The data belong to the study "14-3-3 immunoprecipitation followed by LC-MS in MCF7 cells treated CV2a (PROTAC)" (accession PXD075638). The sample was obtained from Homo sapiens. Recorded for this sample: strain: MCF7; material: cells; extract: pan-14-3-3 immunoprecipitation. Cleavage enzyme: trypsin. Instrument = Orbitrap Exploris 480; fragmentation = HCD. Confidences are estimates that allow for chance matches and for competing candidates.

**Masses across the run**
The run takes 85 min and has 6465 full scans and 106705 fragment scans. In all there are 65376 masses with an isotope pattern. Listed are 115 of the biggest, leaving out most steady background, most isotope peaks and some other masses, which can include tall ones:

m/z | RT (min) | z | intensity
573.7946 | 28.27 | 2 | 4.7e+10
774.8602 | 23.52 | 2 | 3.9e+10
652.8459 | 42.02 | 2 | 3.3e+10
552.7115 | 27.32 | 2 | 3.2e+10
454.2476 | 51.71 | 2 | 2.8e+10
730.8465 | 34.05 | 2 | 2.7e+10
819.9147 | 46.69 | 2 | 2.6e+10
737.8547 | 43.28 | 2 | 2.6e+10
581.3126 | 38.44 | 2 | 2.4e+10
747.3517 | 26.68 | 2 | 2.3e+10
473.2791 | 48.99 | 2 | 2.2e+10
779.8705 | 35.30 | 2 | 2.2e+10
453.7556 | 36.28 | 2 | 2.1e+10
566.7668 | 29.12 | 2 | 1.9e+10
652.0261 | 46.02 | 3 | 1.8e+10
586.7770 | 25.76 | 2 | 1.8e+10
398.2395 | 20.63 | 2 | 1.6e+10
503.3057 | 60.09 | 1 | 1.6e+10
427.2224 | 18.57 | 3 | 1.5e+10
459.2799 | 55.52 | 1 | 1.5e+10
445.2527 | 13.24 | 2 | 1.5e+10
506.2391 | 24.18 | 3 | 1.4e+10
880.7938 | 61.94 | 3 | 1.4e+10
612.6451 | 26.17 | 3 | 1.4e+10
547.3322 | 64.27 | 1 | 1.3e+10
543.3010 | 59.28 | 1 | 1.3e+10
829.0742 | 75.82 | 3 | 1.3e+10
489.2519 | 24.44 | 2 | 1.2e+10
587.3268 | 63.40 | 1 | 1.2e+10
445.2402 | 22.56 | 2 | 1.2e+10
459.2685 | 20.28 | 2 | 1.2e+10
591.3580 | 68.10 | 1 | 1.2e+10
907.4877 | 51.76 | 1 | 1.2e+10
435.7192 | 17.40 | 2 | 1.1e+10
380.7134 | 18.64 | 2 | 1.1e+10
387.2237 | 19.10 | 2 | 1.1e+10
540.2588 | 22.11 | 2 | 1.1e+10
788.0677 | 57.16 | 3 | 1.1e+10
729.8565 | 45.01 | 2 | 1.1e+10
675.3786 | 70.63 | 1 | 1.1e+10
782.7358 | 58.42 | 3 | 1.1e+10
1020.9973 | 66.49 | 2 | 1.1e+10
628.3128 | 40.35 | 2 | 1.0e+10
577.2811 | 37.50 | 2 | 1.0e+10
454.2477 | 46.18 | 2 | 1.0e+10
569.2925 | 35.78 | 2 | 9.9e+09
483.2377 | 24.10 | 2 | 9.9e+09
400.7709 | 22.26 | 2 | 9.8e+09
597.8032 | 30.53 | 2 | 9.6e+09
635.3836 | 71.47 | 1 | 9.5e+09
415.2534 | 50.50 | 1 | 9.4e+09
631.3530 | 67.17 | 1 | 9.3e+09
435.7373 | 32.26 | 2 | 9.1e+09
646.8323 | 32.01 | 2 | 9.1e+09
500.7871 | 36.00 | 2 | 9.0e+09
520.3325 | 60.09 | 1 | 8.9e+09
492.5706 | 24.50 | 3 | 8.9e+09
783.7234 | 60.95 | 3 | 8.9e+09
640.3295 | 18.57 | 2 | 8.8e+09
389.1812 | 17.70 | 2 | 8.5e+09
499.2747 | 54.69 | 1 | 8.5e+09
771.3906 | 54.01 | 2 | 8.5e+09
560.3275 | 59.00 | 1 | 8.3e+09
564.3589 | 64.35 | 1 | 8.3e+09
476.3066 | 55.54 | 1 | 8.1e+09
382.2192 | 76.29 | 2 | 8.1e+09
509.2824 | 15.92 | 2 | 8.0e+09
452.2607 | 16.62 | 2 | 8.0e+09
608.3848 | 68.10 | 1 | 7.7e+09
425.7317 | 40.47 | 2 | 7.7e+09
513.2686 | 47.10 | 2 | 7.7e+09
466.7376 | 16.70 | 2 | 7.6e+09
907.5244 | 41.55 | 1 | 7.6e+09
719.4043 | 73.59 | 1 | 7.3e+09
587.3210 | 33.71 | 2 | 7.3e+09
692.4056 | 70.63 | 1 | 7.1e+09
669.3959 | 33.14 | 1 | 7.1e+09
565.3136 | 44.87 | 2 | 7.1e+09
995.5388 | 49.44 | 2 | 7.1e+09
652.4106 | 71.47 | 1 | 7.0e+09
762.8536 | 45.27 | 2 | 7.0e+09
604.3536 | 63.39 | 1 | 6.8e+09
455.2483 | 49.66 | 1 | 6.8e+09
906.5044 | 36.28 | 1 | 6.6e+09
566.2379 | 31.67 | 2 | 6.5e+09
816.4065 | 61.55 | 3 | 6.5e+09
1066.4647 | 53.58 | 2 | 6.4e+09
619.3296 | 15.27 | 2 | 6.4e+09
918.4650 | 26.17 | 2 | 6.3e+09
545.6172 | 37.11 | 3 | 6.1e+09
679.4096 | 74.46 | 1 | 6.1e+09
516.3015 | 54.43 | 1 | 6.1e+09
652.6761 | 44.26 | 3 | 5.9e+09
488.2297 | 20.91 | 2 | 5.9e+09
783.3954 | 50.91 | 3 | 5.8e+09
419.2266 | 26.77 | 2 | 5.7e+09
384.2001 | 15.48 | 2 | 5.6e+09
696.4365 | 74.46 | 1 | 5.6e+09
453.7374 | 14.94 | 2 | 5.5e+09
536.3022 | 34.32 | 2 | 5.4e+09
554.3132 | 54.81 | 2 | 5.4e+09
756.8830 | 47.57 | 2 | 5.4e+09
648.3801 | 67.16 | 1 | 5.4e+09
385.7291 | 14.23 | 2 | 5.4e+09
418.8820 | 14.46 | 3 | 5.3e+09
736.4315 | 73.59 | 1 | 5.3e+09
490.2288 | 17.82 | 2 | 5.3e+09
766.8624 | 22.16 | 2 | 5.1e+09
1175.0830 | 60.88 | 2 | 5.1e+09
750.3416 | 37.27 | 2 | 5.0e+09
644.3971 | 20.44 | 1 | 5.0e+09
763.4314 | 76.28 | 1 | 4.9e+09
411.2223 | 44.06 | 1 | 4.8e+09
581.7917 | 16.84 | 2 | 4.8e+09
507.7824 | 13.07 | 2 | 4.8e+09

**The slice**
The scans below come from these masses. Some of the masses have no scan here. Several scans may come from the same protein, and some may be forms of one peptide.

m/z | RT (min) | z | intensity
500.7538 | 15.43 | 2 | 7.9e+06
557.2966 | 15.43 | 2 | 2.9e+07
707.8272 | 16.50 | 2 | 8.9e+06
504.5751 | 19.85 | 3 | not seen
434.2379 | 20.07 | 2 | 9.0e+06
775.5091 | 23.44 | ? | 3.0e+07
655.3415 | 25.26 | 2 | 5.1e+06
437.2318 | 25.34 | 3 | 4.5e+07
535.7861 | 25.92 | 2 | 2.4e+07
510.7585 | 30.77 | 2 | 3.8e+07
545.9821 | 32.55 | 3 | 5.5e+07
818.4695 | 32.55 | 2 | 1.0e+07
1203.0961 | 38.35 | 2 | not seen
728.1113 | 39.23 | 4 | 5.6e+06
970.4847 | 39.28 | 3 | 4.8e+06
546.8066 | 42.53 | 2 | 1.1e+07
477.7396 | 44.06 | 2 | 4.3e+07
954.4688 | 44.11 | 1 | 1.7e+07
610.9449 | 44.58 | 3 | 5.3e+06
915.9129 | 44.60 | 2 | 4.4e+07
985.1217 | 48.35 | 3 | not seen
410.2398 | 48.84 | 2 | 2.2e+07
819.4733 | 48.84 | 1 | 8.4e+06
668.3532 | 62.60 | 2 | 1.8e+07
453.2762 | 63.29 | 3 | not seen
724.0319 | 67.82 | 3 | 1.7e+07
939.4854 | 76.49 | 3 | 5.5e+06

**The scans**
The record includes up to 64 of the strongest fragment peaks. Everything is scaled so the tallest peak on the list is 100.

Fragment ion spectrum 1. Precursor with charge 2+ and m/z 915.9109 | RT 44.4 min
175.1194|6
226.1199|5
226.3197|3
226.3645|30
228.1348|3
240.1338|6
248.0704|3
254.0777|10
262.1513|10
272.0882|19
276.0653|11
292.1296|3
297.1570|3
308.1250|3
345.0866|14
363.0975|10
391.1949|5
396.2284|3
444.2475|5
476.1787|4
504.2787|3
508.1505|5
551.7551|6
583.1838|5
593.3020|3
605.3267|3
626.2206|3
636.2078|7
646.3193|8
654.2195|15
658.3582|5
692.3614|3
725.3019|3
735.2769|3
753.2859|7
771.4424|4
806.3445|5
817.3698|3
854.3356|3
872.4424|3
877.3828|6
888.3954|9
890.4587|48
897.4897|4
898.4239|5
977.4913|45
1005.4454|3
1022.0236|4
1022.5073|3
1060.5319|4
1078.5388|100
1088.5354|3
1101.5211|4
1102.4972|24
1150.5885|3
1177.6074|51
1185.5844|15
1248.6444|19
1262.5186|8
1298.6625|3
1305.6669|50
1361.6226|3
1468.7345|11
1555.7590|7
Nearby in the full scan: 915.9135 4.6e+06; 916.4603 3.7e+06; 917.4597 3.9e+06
Assigned peaks:
y1 +R: 175.1194
y2 +S: 262.1513
y3 +E: 391.1949
y4 +L: 504.2787
y5 +T: 605.3267
y6 +S: 692.3614
y8 +PT: 890.4587
y9 +S: 977.4913
y10 +T: 1078.5388
y11 +V: 1177.6074
y12 +A: 1248.6444
y13 +G: 1305.6669
y14 +Y: 1468.7345
y15 +S: 1555.7590
b2 +DC[+57.0215]: 276.0653
b3 +S: 363.0975
b5 +YG: 583.1838
b6 +A: 654.2195
b7 +V: 753.2859
b8 +T: 854.3356
y8-H2O: 872.4424
y10-H2O: 1060.5319
b3-H2O: 345.0866
b4-H2O: 508.1505
b6-H2O: 636.2078
b7-H2O: 735.2769
a2: 248.0704
a6: 626.2206
internal GAV: 228.1348
internal YGA: 292.1296
internal SYG: 308.1250
Matches:
- DC[+57.0215]SYGAVTSPTSTLESR - 0.99

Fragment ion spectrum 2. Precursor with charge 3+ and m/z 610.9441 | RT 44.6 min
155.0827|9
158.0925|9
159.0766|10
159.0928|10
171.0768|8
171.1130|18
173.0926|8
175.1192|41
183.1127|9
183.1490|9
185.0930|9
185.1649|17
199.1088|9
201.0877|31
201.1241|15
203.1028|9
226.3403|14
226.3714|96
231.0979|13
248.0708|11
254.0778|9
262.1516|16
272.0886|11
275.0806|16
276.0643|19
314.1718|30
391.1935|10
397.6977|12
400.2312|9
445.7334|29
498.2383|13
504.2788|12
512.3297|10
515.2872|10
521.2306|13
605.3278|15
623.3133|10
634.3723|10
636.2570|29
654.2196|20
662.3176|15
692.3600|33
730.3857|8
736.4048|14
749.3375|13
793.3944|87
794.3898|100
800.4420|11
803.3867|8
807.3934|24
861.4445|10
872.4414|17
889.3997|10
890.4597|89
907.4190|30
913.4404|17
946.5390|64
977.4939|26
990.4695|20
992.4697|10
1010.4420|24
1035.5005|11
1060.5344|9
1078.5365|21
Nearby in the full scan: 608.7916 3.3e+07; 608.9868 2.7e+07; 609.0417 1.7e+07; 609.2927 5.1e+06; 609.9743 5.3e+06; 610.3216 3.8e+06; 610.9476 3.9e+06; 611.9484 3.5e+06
Same neutral mass as scan 1, in a different charge state and at about the same time. The peaks in common include that scan's y2, y3, y4, y5, y6, y8, y9 and y10.
Assigned peaks:
y1 +R: 175.1192
y2 +S: 262.1516
y3 +E: 391.1935
y4 +L: 504.2788
y5 +T: 605.3278
y6 +S: 692.3600
y8 +PT: 890.4597
y8^2: 445.7334
y9 +S: 977.4939
y10 +T: 1078.5365
b2 +DC[+57.0215]: 276.0643
b6: 654.2196
y1-NH3: 158.0925
y8-H2O: 872.4414
y10-H2O: 1060.5344
a2: 248.0708
Matches:
- DC[+57.0215]SYGAVTSPTSTLESR - 0.99
Probably co-isolated: KGTDIM[+15.9949]YTGTLDC[+57.0215]WR (3+), giving b5 515.2872, y3 521.2306, y4 636.2570, b6 662.3176, y5 749.3375

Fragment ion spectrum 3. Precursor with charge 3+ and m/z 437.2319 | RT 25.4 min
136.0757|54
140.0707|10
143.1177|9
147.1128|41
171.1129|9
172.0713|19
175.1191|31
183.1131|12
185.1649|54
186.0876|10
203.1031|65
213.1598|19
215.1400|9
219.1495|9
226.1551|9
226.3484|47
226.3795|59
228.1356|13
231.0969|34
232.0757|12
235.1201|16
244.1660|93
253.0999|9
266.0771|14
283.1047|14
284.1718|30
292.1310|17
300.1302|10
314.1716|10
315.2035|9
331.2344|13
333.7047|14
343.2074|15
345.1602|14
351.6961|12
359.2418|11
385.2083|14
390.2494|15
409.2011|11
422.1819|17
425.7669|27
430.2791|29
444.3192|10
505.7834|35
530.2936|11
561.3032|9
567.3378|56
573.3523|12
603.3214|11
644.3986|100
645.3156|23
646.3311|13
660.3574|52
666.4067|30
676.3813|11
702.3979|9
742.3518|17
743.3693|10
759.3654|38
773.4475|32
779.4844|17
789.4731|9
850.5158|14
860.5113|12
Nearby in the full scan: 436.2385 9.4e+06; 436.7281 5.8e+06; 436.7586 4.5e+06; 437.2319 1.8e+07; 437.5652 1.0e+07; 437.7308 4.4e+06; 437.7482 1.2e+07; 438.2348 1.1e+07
Assigned peaks:
y1 +R: 175.1191
y3 +AL: 359.2418
y4 +A: 430.2791
y5 +H: 567.3378
y5^2: 284.1718
y6 +V: 666.4067
y6^2: 333.7047
y7 +L: 779.4844
y7^2: 390.2494
y8 +A: 850.5158
y8^2: 425.7669
y9^2 +C[+57.0215]: 505.7834
b2 +NG: 172.0713
b3 +Q: 300.1302
y10-NH3^2: 561.3032
b3-NH3: 283.1047
internal C[+57.0215]AL: 345.1602
Matches:
- NGQC[+57.0215]ALVHAALR - 0.99

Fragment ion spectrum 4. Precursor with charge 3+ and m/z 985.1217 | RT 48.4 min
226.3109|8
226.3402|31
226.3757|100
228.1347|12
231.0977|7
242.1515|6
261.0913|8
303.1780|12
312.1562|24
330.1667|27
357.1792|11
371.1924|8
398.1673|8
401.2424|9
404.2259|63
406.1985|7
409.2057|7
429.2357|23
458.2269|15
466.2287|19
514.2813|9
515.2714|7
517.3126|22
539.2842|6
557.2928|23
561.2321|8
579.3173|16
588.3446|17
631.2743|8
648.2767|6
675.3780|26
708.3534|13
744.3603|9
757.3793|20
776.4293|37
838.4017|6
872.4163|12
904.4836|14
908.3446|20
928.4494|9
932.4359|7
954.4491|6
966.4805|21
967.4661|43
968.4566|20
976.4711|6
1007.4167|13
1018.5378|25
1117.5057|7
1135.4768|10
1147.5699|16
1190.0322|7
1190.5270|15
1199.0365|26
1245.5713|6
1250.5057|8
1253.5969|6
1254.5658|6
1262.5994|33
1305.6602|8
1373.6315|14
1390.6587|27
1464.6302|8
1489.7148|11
Assigned peaks:
y2 +QR: 303.1780
y3 +T: 404.2259
y4 +I: 517.3126
y5 +A: 588.3446
y6 +S: 675.3780
y7 +T: 776.4293
y8 +Q: 904.4836
y9 +N: 1018.5378
y10 +E: 1147.5699
y11 +D: 1262.5994
y12 +Q: 1390.6587
y13 +V: 1489.7148
y21^2: 1199.0365
b3 +VTE: 330.1667
b4 +V: 429.2357
b5 +Q: 557.2928
b9: 954.4491
b10 +Y: 1117.5057
b13 +SME: 1464.6302
y11-NH3: 1245.5713
y12-NH3: 1373.6315
y21-H2O^2: 1190.0322
y21-NH3^2: 1190.5270
y22-NH3^2: 1254.5658
b3-H2O: 312.1562
b5-H2O: 539.2842
a4: 401.2424
internal VQ: 228.1347
internal TE: 231.0977
internal ME: 261.0913
internal EVQ: 357.1792
internal QPGD: 398.1673
internal TEVQ: 458.2269
internal PGDQY: 561.2321
Matches:
- VTEVQPGDQYSMEVQDENQTSAITQR - 0.99

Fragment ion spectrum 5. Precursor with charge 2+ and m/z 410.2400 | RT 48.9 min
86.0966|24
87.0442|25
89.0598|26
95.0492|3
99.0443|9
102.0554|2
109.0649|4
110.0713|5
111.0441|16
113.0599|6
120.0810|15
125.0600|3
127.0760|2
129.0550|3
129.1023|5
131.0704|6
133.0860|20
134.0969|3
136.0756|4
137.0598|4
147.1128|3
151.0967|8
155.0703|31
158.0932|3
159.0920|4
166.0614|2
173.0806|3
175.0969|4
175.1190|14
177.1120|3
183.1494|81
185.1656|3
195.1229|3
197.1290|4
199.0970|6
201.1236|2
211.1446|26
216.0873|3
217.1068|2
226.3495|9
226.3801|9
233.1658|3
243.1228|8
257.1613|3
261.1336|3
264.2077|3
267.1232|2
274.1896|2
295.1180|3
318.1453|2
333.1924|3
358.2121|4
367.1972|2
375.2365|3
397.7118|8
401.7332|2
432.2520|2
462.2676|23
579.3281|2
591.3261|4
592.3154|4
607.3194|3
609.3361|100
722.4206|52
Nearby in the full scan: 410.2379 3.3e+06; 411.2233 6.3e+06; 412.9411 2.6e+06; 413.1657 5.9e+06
Assigned peaks:
y1 +R: 175.1190
y2 +V: 274.1896
y3 +T: 375.2365
y4 +S: 462.2676
y5 +F: 609.3361
y6 +L: 722.4206
b2 +PL: 211.1446
b3 +F: 358.2121
y1-NH3: 158.0932
y2-NH3: 257.1613
y5-H2O: 591.3261
y5-NH3: 592.3154
a2: 183.1494
internal TV: 201.1236
immonium L/I: 86.0966
immonium F: 120.0810
Matches:
- PLFSTVR - 0.99

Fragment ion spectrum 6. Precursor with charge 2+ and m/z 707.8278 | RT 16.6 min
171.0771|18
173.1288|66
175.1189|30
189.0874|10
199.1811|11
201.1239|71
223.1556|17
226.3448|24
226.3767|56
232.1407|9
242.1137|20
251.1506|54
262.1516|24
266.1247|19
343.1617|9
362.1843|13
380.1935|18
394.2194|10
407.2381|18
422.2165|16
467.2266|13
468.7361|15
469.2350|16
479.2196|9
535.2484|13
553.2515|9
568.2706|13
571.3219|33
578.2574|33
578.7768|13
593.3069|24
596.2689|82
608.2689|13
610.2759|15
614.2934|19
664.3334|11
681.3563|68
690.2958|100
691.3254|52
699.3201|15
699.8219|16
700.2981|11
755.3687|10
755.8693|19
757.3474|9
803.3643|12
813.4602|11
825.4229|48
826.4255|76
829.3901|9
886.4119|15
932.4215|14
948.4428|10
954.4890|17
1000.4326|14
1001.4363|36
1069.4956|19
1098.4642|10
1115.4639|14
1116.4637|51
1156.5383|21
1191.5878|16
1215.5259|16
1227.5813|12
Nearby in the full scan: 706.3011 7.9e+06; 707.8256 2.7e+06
Assigned peaks: no assignments
Matches: none found

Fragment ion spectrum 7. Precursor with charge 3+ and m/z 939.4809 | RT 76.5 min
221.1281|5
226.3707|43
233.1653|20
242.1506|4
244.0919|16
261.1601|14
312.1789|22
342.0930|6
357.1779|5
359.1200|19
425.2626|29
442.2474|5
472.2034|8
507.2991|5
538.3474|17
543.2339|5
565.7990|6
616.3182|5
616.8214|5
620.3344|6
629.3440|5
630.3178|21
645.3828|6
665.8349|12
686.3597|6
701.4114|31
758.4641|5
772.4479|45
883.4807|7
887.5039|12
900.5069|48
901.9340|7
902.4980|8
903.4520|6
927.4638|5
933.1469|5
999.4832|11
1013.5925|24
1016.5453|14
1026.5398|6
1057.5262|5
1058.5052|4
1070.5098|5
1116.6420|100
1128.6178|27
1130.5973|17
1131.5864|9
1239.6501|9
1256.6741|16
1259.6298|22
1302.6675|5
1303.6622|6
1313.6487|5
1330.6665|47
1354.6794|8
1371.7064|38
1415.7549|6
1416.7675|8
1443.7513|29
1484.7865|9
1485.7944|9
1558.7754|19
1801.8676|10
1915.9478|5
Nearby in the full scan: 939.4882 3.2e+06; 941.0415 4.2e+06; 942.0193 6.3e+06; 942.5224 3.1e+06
Assigned peaks:
y2 +HR: 312.1789
y3 +L: 425.2626
y4 +I: 538.3474
y5 +Y: 701.4114
y6 +A: 772.4479
y7 +Q: 900.5069
y8 +L: 1013.5925
y8^2: 507.2991
y9 +D: 1128.6178
y10 +Q: 1256.6741
y11 +D: 1371.7064
y11^2: 686.3597
y12 +I: 1484.7865
b2 +IF: 261.1601
b6: 758.4641
b7 +E: 887.5039
b8 +E: 1016.5453
b9 +N: 1130.5973
b9^2: 565.7990
b10 +E: 1259.6298
b10^2: 630.3178
b11 +A: 1330.6665
b11^2: 665.8349
b12 +I: 1443.7513
b13 +D: 1558.7754
b15 +QD: 1801.8676
b18^2 +LQA: 1057.5262
y7-NH3: 883.4807
y7-NH3^2: 442.2474
y10-NH3: 1239.6501
y10-NH3^2: 620.3344
y11-NH3: 1354.6794
b11-NH3: 1313.6487
a2: 233.1653
a11: 1302.6675
a12: 1415.7549
precursor-NH3^3: 933.1469
internal LQ: 242.1506
internal EN: 244.0919
internal IDQ: 357.1779
internal DQD: 359.1200
internal IDQD: 472.2034
a11 iso1: 1303.6622
a12 iso1: 1416.7675
y12 iso1: 1485.7944
Matches:
- IFLDRLEENEAIDQDLQAYILHR at M+2 - 0.90

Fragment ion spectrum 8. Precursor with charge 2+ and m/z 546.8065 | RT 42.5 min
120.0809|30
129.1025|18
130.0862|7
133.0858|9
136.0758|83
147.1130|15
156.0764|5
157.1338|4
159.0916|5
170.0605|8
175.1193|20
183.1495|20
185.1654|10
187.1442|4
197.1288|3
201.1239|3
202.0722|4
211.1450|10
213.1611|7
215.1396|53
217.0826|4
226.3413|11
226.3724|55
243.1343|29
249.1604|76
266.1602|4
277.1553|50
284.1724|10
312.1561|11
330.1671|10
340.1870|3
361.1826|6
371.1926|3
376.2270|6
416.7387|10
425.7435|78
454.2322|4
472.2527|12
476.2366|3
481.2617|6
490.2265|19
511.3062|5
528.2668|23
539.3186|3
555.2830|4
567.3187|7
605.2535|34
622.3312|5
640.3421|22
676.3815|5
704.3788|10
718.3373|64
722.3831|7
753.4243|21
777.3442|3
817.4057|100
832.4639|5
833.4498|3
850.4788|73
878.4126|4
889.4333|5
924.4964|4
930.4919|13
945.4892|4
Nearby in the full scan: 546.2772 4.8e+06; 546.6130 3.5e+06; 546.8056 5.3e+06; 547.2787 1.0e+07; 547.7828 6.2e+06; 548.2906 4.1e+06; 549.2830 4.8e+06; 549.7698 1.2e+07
Assigned peaks:
y1 +K: 147.1130
y2 +H: 284.1724
y5 +ENL: 640.3421
y6 +L: 753.4243
y7 +P: 850.4788
y7^2: 425.7435
b2 +LE: 243.1343
b3 +P: 340.1870
y1-H2O: 129.1025
y1-NH3: 130.0862
y2-H2O: 266.1602
y5-H2O: 622.3312
y7-H2O: 832.4639
y7-NH3: 833.4498
y7-H2O^2: 416.7387
y8-H2O^2: 481.2617
a2: 215.1396
internal PLEN: 454.2322
internal PLENL: 567.3187
Matches:
- LEPLENLHK - 0.99

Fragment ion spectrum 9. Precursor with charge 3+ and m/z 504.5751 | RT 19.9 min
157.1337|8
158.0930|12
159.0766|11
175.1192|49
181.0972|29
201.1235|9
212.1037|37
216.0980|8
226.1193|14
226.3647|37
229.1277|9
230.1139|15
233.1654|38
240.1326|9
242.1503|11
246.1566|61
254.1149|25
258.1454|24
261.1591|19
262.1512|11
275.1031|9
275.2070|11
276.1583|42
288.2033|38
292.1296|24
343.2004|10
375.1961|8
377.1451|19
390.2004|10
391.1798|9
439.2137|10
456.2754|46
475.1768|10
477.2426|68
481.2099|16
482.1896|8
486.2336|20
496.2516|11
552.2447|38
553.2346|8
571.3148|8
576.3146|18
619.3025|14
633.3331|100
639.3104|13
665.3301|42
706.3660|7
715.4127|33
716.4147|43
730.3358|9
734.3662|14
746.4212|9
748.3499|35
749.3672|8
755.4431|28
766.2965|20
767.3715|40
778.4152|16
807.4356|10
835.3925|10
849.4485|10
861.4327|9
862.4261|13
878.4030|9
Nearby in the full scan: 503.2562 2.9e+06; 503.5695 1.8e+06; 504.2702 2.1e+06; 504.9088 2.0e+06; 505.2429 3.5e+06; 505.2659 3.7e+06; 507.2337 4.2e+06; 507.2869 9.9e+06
Assigned peaks:
y1 +R: 175.1192
y2 +S: 262.1512
y4 +SQ: 477.2426
y5 +V: 576.3146
y6 +G: 633.3331
y7 +I: 746.4212
b2 +YQ: 292.1296
b7: 766.2965
y1-NH3: 158.0930
b2-NH3: 275.1031
Matches:
- YQSSQGDIGVSQSR - 0.99
Probably co-isolated: FLETGAENK (2+), giving b2 261.1591, b3 390.2004, y6 619.3025, b7 748.3499, y8 861.4327

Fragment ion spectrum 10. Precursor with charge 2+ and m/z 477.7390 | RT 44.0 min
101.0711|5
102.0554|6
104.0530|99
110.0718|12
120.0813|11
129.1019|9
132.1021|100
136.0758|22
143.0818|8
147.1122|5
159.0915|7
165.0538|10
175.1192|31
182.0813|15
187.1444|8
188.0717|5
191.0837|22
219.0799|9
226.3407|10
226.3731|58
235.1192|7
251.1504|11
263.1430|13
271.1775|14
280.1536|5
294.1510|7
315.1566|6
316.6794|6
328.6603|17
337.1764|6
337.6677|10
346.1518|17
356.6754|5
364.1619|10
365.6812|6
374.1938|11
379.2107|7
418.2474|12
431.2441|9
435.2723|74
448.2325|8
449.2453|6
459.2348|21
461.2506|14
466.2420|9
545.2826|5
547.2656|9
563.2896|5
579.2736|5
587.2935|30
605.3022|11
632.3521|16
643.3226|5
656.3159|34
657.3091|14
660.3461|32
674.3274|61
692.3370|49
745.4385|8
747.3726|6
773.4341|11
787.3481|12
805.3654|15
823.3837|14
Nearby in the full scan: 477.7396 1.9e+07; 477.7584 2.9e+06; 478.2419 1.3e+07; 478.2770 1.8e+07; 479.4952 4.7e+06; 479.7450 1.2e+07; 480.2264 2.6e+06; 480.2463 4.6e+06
Assigned peaks:
y1 +L: 132.1021
y2 +M: 263.1430
b3 +EPH: 364.1619
b5 +LQ: 605.3022
b6 +S: 692.3370
b7 +M: 823.3837
b3-H2O: 346.1518
b4-H2O: 459.2348
b5-H2O: 587.2935
b5-H2O^2: 294.1510
b6-H2O: 674.3274
b6-H2O^2: 337.6677
b7-H2O: 805.3654
a1: 102.0554
internal SM-CO: 191.0837
internal SM: 219.0799
internal PH: 235.1192
internal HL: 251.1504
internal HLQ: 379.2107
internal HLQS: 466.2420
immonium Q: 101.0711
immonium M: 104.0530
immonium H: 110.0718
Matches:
- EPHLQSML - 0.95

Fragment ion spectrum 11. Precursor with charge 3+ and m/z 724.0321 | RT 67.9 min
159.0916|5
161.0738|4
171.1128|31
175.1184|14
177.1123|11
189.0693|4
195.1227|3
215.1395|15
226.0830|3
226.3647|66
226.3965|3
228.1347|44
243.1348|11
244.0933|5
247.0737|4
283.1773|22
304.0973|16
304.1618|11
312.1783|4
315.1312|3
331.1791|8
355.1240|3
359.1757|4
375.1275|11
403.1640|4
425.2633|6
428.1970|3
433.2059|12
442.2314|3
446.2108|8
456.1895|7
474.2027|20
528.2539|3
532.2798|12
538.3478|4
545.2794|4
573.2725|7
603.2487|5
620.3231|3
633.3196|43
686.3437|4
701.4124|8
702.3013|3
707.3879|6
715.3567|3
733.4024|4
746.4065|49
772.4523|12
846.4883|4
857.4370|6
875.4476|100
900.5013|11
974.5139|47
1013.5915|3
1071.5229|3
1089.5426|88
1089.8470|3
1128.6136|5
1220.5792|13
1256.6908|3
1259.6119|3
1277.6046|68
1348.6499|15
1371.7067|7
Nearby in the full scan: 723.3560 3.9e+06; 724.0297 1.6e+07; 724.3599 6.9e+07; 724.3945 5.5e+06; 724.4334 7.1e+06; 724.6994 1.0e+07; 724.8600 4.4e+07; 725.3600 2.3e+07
Assigned peaks:
y1 +R: 175.1184
y2 +H: 312.1783
y3 +L: 425.2633
y4 +I: 538.3478
y5 +Y: 701.4124
y6 +A: 772.4523
y7 +Q: 900.5013
y8 +L: 1013.5915
y9 +D: 1128.6136
y10 +Q: 1256.6908
y11 +D: 1371.7067
b2 +LE: 243.1348
y10-NH3^2: 620.3231
a2: 215.1395
Matches:
- LEENEAIDQDLQAYILHR - 0.90
Probably co-isolated: VAGMDVELTVEER (2+), giving b2 171.1128, b3 228.1347, y2 304.1618, b4 359.1757, y3 433.2059, b5 474.2027, b6 573.2725, y5 633.3196, y6 746.4065, y7 875.4476, y8 974.5139, y9 1089.5426, y10 1220.5792, y11 1277.6046, y12 1348.6499

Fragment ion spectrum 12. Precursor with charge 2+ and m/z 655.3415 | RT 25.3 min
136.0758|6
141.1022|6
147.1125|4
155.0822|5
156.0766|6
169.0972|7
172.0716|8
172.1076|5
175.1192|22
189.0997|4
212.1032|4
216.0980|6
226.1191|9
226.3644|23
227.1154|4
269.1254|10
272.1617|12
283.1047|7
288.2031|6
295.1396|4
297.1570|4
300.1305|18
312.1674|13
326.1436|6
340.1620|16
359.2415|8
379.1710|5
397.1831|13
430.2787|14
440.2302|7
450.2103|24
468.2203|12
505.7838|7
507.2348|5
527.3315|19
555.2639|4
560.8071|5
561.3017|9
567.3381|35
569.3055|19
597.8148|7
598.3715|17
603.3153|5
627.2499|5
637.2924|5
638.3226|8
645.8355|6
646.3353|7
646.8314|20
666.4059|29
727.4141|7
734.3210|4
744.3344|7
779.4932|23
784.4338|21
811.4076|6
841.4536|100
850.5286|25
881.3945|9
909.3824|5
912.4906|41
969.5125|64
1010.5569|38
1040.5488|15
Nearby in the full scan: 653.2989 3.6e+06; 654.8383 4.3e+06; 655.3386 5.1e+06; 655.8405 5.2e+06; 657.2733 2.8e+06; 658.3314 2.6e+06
Assigned peaks:
y1 +R: 175.1192
y2 +L: 288.2031
y3 +A: 359.2415
y4 +A: 430.2787
y5 +P: 527.3315
y6 +A: 598.3715
y7 +E: 727.4141
y8 +G: 784.4338
y9 +G: 841.4536
y10 +A: 912.4906
y11 +G: 969.5125
y12 +A: 1040.5488
y13^2 +P: 569.3055
y14^2 +G: 597.8148
b3 +GGG: 172.0716
b4 +P: 269.1254
b5 +A: 340.1620
b6 +G: 397.1831
b7 +A: 468.2203
b6-H2O: 379.1710
b7-H2O: 450.2103
b8-H2O: 507.2348
a5: 312.1674
precursor-H2O^2: 645.8355
internal PA-CO: 141.1022
internal GP: 155.0822
internal PA: 169.0972
internal GGP: 212.1032
internal GPA: 226.1191
internal PAGA: 297.1570
precursor-H2O^2 iso1: 646.3353
Matches:
- GGGPAGAGGEAPAALR at M+1 - 0.90

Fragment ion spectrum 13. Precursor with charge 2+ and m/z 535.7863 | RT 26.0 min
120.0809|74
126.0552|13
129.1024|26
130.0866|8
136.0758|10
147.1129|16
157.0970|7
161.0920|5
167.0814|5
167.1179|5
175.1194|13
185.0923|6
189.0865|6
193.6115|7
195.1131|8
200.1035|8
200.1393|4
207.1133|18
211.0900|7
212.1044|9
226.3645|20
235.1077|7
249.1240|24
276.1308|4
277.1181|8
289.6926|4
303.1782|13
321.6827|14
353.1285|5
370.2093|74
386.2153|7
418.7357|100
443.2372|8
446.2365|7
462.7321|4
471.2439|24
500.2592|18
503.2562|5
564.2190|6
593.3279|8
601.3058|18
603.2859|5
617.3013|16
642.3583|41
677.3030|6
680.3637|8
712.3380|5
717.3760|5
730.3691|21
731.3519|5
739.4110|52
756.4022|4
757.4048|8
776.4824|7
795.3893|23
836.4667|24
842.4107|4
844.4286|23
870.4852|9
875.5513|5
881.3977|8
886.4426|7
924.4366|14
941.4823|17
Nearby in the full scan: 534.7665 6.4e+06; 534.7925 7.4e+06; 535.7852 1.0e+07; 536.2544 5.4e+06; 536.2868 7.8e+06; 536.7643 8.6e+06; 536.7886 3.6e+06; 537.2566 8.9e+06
Assigned peaks:
y1 +K: 147.1129
y5: 446.2365
y7 +PV: 642.3583
y7^2: 321.6827
y8 +P: 739.4110
y8^2: 370.2093
y9 +P: 836.4667
y9^2: 418.7357
b2 +FS: 235.1077
y1-H2O: 129.1024
y1-NH3: 130.0866
a2: 207.1133
internal VG: 157.0970
internal SP-H2O: 167.0814
internal PP-CO: 167.1179
internal SP: 185.0923
internal PP: 195.1131
immonium F: 120.0809
Matches:
- FSPPPVGGQGK - 0.99

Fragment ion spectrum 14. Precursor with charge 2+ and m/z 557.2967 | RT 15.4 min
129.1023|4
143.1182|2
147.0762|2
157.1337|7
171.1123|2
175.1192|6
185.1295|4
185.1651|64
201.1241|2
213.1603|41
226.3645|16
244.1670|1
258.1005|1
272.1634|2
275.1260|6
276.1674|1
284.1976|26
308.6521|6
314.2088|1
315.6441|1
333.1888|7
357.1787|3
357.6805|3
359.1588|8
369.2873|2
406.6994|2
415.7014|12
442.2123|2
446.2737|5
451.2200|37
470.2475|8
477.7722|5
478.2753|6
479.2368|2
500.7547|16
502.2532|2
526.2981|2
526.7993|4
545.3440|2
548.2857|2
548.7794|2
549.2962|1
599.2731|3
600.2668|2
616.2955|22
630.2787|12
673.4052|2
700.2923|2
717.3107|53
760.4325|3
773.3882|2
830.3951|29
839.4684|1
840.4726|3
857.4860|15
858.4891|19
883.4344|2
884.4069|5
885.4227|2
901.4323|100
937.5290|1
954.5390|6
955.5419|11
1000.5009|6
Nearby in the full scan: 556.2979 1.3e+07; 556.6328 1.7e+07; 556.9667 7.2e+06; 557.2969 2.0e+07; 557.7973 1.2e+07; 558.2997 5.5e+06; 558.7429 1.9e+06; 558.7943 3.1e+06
Assigned peaks:
y1 +R: 175.1192
y2 +T: 276.1674
y3 +G: 333.1888
y4 +H: 470.2475
y5 +C[+57.0215]: 630.2787
y5^2: 315.6441
y6 +S: 717.3107
y6^2: 359.1588
y7 +L: 830.3951
y7^2: 415.7014
y8 +A: 901.4323
y8^2: 451.2200
y9 +V: 1000.5009
y9^2: 500.7547
b2 +LV: 213.1603
b3 +A: 284.1976
y7-H2O^2: 406.6994
y8-NH3: 884.4069
y8-H2O^2: 442.2123
a2: 185.1651
precursor-H2O^2: 548.2857
precursor-NH3^2: 548.7794
internal VA-CO: 143.1182
internal AL-CO: 157.1337
internal VA: 171.1123
internal AL: 185.1295
internal LS: 201.1241
internal ALS: 272.1634
Matches:
- LVALSC[+57.0215]HGTR - 0.99
Probably co-isolated: HHLNNPPPSQVGLTR (3+), giving b2 275.1260, y4 446.2737, b4 502.2532, y5 545.3440, b5 616.2955, y6 673.4052, y7 760.4325, y8 857.4860, y9 954.5390

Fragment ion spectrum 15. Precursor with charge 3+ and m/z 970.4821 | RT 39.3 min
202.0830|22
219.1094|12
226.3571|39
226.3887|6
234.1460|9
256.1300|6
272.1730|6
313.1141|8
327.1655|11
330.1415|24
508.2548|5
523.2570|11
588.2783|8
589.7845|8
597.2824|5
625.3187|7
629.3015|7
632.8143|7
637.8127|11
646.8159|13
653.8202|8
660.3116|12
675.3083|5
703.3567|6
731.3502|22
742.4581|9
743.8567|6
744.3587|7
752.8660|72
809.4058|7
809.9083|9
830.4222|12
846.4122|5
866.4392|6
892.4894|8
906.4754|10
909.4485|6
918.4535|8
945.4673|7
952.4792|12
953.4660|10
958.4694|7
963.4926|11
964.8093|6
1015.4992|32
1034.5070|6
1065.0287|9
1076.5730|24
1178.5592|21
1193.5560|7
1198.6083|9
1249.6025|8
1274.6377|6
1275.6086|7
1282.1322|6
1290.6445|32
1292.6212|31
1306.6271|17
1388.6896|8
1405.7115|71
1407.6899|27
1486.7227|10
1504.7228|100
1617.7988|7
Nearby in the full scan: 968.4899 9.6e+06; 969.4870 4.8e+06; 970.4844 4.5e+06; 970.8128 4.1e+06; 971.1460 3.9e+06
Assigned peaks:
y2 +SK: 234.1460
y5 +SMA: 523.2570
y6 +H: 660.3116
y7 +A: 731.3502
y8 +V: 830.4222
y9 +Q: 958.4694
y10 +G: 1015.4992
y10^2: 508.2548
y11 +Y: 1178.5592
y11^2: 589.7845
y12 +A: 1249.6025
y13 +G: 1306.6271
y13^2: 653.8202
y14 +T: 1407.6899
y15 +P: 1504.7228
y15^2: 752.8660
y16 +I: 1617.7988
y16^2: 809.4058
y21^2: 1065.0287
y24^2 +PAV: 1198.6083
y26^2 +PS: 1290.6445
b2 +SN: 202.0830
b3 +Q: 330.1415
b9: 918.4535
b12 +SST: 1193.5560
b12^2: 597.2824
b13 +V: 1292.6212
b13^2: 646.8159
b14 +I: 1405.7115
b14^2: 703.3567
b18^2: 866.4392
y15-H2O: 1486.7227
y15-H2O^2: 743.8567
y15-NH3^2: 744.3587
y26-NH3^2: 1282.1322
b3-NH3: 313.1141
b12-H2O^2: 588.2783
b13-NH3: 1275.6086
b13-H2O^2: 637.8127
b14-NH3: 1388.6896
precursor-NH3^3: 964.8093
internal SPA: 256.1300
internal PTGA: 327.1655
y16^2 iso1: 809.9083
Matches:
- SNQPSPAVHSSTVIPTGAYGQVAHSMASK - 0.99

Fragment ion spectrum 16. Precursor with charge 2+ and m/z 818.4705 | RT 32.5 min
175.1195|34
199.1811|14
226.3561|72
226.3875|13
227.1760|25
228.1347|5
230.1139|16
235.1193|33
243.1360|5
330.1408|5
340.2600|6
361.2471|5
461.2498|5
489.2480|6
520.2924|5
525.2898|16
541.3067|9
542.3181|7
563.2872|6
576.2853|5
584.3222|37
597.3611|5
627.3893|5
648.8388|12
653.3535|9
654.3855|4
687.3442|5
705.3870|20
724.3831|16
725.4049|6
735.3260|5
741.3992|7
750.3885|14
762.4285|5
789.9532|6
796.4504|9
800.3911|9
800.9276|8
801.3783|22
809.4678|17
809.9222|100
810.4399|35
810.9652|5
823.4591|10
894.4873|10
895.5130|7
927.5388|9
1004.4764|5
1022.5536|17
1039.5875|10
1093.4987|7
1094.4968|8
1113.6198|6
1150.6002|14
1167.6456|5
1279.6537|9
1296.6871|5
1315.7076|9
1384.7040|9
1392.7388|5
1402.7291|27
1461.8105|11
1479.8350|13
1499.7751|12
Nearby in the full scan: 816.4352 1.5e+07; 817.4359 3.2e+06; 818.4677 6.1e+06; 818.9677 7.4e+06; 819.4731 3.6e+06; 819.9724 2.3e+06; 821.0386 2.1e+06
Assigned peaks:
y1 +R: 175.1195
y4 +PNR: 542.3181
y6 +AQ: 741.3992
y10: 1039.5875
y10^2: 520.2924
y11 +Q: 1167.6456
y11^2: 584.3222
y12 +E: 1296.6871
y12^2: 648.8388
y13^2 +L: 705.3870
b2 +LL: 227.1760
b3 +L: 340.2600
b5 +EQ: 597.3611
b6 +G: 654.3855
b7 +A: 725.4049
b8 +A: 796.4504
b9 +V: 895.5130
b14: 1461.8105
y4-NH3: 525.2898
y5-NH3: 653.3535
y6-NH3: 724.3831
y7-NH3: 823.4591
y8-NH3: 894.4873
y10-NH3: 1022.5536
y11-NH3: 1150.6002
y12-NH3: 1279.6537
y13-NH3: 1392.7388
a2: 199.1811
precursor-H2O^2: 809.4678
internal LE: 243.1360
Matches:
- LLLEQGAAVAQPNRR - 0.99

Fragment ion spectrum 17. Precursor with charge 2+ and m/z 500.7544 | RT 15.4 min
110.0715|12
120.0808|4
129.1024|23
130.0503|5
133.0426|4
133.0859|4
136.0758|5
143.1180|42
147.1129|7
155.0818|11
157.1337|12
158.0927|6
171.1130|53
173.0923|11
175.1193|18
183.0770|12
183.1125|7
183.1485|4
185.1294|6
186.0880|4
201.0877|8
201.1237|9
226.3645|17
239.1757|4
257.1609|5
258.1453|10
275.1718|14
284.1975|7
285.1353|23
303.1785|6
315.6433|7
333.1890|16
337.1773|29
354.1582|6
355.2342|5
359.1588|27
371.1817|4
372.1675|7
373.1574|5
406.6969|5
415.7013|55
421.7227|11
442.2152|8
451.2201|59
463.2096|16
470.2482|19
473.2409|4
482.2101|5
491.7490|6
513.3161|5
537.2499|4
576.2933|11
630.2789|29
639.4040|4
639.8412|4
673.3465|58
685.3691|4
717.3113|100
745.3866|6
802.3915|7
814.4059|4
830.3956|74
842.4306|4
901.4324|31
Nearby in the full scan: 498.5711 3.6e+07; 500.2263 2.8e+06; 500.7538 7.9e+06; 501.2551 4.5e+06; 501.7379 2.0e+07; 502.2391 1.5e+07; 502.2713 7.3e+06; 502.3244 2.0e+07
Compared with scan 14, the neutral mass is about 113.08 Da lighter. The two peak together, so the shorter may have broken off the longer in the ion source. The peaks in common include that scan's y5, y5^2, y6, y6^2, y7, y7^2, y8 and y8^2. Moved by the same mass: scan 14's b3 to 171.1130 (b2 here).
Assigned peaks:
y1 +R: 175.1193
y3 +GT: 333.1890
y4 +H: 470.2482
y5 +C[+57.0215]: 630.2789
y5^2: 315.6433
y6 +S: 717.3113
y6^2: 359.1588
y7 +L: 830.3956
y7^2: 415.7013
y8 +A: 901.4324
y8^2: 451.2201
b2 +VA: 171.1130
b3 +L: 284.1975
y1-NH3: 158.0927
y7-H2O^2: 406.6969
y8-H2O^2: 442.2152
a2: 143.1180
precursor-H2O^2: 491.7490
internal AL-CO: 157.1337
internal LS-H2O: 183.1125
internal AL: 185.1294
internal LS: 201.1237
immonium H: 110.0715
immonium C(cam): 133.0426
Matches:
- VALSC[+57.0215]HGTR - 0.99

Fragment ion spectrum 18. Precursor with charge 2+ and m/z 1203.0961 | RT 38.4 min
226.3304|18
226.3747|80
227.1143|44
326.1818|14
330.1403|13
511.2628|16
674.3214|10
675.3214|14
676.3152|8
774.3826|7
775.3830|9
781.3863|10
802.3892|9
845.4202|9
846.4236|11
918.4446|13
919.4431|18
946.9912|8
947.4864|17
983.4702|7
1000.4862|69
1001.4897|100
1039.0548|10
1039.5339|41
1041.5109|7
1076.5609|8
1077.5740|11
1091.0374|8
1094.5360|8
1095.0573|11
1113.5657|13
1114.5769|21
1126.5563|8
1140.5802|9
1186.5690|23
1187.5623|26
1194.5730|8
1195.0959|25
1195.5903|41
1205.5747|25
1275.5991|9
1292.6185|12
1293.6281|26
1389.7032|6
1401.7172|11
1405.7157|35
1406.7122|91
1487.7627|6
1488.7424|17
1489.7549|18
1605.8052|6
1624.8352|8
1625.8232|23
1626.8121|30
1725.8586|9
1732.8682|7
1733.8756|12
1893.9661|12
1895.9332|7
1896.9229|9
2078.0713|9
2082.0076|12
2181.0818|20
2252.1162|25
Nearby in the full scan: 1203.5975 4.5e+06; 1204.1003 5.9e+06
Compared with scan 15, the neutral mass is about 504.25 Da lighter. Recurring here: scan 15's b3, b9, b13 and b14. Shifted by that mass: scan 15's y8 to 326.1818 (y3 here), y10 to 511.2628 (y5 here), y11 to 674.3214 (y6 here), y13 to 802.3892 (y8 here), y15 to 1000.4862 (y10 here).
Assigned peaks:
y2 +AH: 227.1143
y3 +V: 326.1818
y5 +GQ: 511.2628
y6 +Y: 674.3214
y8 +GA: 802.3892
y10 +PT: 1000.4862
y11 +I: 1113.5657
y15: 1487.7627
y16 +H: 1624.8352
b3 +SNQ: 330.1403
b8: 781.3863
b9 +H: 918.4446
b13: 1292.6185
b14 +I: 1405.7157
y10-NH3: 983.4702
y12-NH3: 1195.5903
b13-NH3: 1275.5991
precursor-NH3^2: 1194.5730
Matches:
- SNQPSPAVHSSTVIPTGAYGQVAH - 0.90

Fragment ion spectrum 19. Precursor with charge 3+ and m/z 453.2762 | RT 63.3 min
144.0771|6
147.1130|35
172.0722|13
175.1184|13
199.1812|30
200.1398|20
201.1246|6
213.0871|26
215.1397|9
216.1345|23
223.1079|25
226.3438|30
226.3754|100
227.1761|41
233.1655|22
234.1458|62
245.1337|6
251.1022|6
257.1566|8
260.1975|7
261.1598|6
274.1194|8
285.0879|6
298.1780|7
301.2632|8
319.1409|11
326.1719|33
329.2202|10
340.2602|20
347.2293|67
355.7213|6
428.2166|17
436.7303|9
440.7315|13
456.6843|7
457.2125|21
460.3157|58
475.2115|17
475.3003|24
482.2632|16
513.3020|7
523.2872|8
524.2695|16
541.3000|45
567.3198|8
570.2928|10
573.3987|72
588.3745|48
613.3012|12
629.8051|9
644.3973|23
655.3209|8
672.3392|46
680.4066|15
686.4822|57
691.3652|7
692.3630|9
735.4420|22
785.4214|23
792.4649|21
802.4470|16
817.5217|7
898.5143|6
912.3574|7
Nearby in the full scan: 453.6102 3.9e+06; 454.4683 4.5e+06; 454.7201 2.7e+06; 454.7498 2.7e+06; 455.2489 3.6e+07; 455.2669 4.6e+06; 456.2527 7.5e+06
Assigned peaks:
y1 +K: 147.1130
y2 +S: 234.1458
y3 +L: 347.2293
y4 +L: 460.3157
y5 +I: 573.3987
y6 +I: 686.4822
y7 +M: 817.5217
b2 +SK: 216.1345
b4 +PD: 428.2166
b5 +I: 541.3000
b6 +M: 672.3392
b7 +I: 785.4214
b8 +I: 898.5143
y3-H2O: 329.2202
b5-H2O: 523.2872
b5-NH3: 524.2695
a5: 513.3020
internal II-CO: 199.1812
internal LS: 201.1246
internal PD: 213.0871
internal II: 227.1761
internal IM: 245.1337
internal PDI: 326.1719
internal IIL: 340.2602
internal PDIM: 457.2125
internal PDIMI: 570.2928
Matches:
- SKPDIMIILLSK - 0.99

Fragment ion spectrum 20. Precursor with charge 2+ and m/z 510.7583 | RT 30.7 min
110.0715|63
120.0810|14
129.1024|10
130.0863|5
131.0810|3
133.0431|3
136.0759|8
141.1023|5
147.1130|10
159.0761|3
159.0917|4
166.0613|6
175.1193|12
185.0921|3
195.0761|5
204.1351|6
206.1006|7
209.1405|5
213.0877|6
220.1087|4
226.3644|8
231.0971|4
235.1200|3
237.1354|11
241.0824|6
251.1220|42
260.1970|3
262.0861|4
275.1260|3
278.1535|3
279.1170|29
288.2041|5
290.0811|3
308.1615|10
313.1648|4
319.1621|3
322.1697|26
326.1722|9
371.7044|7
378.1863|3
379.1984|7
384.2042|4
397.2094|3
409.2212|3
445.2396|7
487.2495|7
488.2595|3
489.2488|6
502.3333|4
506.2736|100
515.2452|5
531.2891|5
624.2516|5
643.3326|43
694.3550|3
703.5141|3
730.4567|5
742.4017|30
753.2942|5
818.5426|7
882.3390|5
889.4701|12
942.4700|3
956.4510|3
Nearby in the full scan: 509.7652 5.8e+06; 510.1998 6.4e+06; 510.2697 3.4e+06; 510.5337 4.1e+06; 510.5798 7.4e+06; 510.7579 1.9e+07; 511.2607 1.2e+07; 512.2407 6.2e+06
Assigned peaks:
y1 +R: 175.1193
y3 +SF: 409.2212
y4 +P: 506.2736
y5 +H: 643.3326
y5^2: 322.1697
y6 +V: 742.4017
y6^2: 371.7044
y7 +F: 889.4701
y7^2: 445.2396
b2 +MF: 279.1170
b3 +V: 378.1863
b4 +H: 515.2452
y4-H2O: 488.2595
y4-NH3: 489.2488
y5-H2O^2: 313.1648
a2: 251.1220
a4: 487.2495
internal PS: 185.0921
internal VH-CO: 209.1405
internal HP: 235.1200
internal VH: 237.1354
internal FVH: 384.2042
immonium H: 110.0715
immonium F: 120.0810
Matches:
- MFVHPSFR - 0.99

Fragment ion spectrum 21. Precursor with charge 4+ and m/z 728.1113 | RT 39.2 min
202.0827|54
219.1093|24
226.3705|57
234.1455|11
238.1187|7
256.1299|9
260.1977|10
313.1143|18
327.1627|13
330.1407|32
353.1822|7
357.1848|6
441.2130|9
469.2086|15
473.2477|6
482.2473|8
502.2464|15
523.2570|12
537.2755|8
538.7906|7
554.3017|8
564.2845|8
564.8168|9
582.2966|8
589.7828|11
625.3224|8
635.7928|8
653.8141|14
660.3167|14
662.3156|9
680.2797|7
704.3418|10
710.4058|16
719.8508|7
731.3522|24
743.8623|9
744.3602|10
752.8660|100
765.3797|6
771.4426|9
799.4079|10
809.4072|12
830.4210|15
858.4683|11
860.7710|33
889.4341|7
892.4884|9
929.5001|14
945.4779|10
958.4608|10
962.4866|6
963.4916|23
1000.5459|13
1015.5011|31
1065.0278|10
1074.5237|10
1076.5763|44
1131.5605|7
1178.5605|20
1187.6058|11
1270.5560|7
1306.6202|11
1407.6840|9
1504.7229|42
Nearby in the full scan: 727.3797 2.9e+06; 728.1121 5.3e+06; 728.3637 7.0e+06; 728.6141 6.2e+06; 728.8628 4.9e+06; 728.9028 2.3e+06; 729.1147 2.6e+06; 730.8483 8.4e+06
The same neutral mass as scan 15, in a different charge state and at about the same time. Recurring here: that scan's y11^2, y13, y13^2, y14, y15, y15^2, y16^2 and y21^2.
Assigned peaks:
y2 +SK: 234.1455
y5 +SMA: 523.2570
y6 +H: 660.3167
y7 +A: 731.3522
y8 +V: 830.4210
y10 +GQ: 1015.5011
y11 +Y: 1178.5605
y11^2: 589.7828
y13 +GA: 1306.6202
y13^2: 653.8141
y14 +T: 1407.6840
y14^2: 704.3418
y15 +P: 1504.7229
y15^2: 752.8660
y15^3: 502.2464
y16^2 +I: 809.4072
y21^2: 1065.0278
y24^3 +PAV: 799.4079
y26^3 +PS: 860.7710
b2 +SN: 202.0827
b3 +Q: 330.1407
y15-H2O^2: 743.8623
y15-NH3^2: 744.3602
b3-NH3: 313.1143
internal SPA-H2O: 238.1187
internal SPA: 256.1299
internal PSPA: 353.1822
Matches:
- SNQPSPAVHSSTVIPTGAYGQVAHSMASK - 0.99

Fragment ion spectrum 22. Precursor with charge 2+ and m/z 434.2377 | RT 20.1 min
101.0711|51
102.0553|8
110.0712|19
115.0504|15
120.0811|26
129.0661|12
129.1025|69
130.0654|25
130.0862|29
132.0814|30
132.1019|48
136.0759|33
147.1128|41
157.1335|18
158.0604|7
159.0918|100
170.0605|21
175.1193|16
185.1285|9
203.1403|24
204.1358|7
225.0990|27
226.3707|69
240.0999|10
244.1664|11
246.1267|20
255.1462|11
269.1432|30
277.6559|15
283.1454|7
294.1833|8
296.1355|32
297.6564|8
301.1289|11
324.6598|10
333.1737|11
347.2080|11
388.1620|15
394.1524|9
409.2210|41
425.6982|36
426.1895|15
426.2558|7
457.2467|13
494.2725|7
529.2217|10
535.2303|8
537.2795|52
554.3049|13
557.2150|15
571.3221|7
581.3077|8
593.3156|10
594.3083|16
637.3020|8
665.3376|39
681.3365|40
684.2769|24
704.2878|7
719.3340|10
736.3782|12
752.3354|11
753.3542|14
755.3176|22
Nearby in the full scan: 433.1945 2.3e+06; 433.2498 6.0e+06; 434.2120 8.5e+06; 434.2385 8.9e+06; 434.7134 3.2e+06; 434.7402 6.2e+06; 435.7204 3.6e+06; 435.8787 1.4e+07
Assigned peaks:
y1 +L: 132.1019
y2 +A: 203.1403
b2 +SH: 225.0990
b3 +A: 296.1355
b4 +I: 409.2210
b5 +Q: 537.2795
b5^2: 269.1432
b6 +Q: 665.3376
b6^2: 333.1737
b7 +A: 736.3782
y2-H2O: 185.1285
b6-NH3^2: 324.6598
immonium Q: 101.0711
immonium H: 110.0712
Matches:
- SHAIQQAL - 0.75
- SHALQQAL - 0.25
Leucine and isoleucine cannot be told apart here.

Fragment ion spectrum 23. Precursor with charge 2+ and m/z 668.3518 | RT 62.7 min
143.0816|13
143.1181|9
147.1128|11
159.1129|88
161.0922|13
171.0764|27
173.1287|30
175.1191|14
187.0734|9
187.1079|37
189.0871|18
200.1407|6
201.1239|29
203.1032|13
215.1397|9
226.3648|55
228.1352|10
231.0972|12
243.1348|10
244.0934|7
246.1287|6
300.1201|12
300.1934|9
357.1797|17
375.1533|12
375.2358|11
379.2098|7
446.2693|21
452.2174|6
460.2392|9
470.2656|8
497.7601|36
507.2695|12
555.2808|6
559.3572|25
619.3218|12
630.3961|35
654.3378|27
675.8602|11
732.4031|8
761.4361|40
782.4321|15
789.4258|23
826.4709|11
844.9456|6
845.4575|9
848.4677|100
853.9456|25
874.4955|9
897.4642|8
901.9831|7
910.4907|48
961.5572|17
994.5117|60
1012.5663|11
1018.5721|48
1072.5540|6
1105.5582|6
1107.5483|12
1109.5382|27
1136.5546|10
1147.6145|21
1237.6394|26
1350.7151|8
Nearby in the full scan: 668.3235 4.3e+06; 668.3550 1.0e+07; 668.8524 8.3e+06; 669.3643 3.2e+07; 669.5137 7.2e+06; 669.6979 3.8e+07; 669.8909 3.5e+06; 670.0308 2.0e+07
Assigned peaks:
y1 +R: 175.1191
y3 +SL: 375.2358
y4 +A: 446.2693
y5 +L: 559.3572
y6 +A: 630.3961
y7 +M: 761.4361
y8 +S: 848.4677
y9 +L: 961.5572
y10 +G: 1018.5721
y11 +E: 1147.6145
b2 +ST: 189.0871
b4 +EG: 375.1533
b2-H2O: 171.0764
b3-H2O: 300.1201
a2: 161.0922
Matches:
- STEGLSMALASLR - 0.99

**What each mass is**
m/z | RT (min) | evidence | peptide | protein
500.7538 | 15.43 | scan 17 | VALSC[+57.0215]HGTR | TANC2
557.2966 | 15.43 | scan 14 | LVALSC[+57.0215]HGTR | TANC2
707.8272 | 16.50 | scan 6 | unassigned | -
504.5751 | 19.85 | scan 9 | YQSSQGDIGVSQSR | TANC2
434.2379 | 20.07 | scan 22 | SHAIQQAL (I or L uncertain) | TANC2 (or a close relative)
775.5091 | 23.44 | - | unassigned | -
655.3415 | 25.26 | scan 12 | GGGPAGAGGEAPAALR at M+1 | -
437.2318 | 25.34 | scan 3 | NGQC[+57.0215]ALVHAALR | TANC2
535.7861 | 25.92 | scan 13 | FSPPPVGGQGK | TANC2
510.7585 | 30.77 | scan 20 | MFVHPSFR | TANC2
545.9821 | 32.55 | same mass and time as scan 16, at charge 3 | LLLEQGAAVAQPNRR | TANC2
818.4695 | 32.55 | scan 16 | LLLEQGAAVAQPNRR | TANC2
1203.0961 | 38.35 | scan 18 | SNQPSPAVHSSTVIPTGAYGQVAH | TANC2
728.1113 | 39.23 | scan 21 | SNQPSPAVHSSTVIPTGAYGQVAHSMASK | TANC2
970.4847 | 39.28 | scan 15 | SNQPSPAVHSSTVIPTGAYGQVAHSMASK | TANC2
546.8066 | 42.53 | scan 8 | LEPLENLHK | TANC2
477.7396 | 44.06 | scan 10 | EPHLQSML | TANC2
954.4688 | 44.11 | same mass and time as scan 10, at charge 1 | EPHLQSML | TANC2
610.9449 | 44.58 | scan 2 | DC[+57.0215]SYGAVTSPTSTLESR | TANC2
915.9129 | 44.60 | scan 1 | DC[+57.0215]SYGAVTSPTSTLESR | TANC2
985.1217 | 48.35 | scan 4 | VTEVQPGDQYSMEVQDENQTSAITQR | TANC2
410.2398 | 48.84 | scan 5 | PLFSTVR | TANC2
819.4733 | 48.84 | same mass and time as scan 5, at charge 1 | PLFSTVR | TANC2
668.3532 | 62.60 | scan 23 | STEGLSMALASLR | TANC2
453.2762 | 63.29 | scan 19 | SKPDIMIILLSK | TANC2
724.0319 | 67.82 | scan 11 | LEENEAIDQDLQAYILHR | TANC2
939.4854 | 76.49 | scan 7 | IFLDRLEENEAIDQDLQAYILHR at M+2 | TANC2

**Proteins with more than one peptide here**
- Scans 1, 2, 3, 4, 5, 7, 8, 9, 10, 11, 13, 14, 15, 16, 17, 18, 19, 20, 21, 22 and 23: 19 peptides of Protein TANC2 (TANC2, Q9HCD6). These scans cover residues 102-127, 161-177, 383-392, 495-502, 520-528, 595-617, 761-768, 844-856, 950-961, 988-995, 1052-1066, 1070-1076, 1235-1246, 1516-1526 and 1615-1657 of its 1990 residues. 1 of the peptides could also come from a close relative.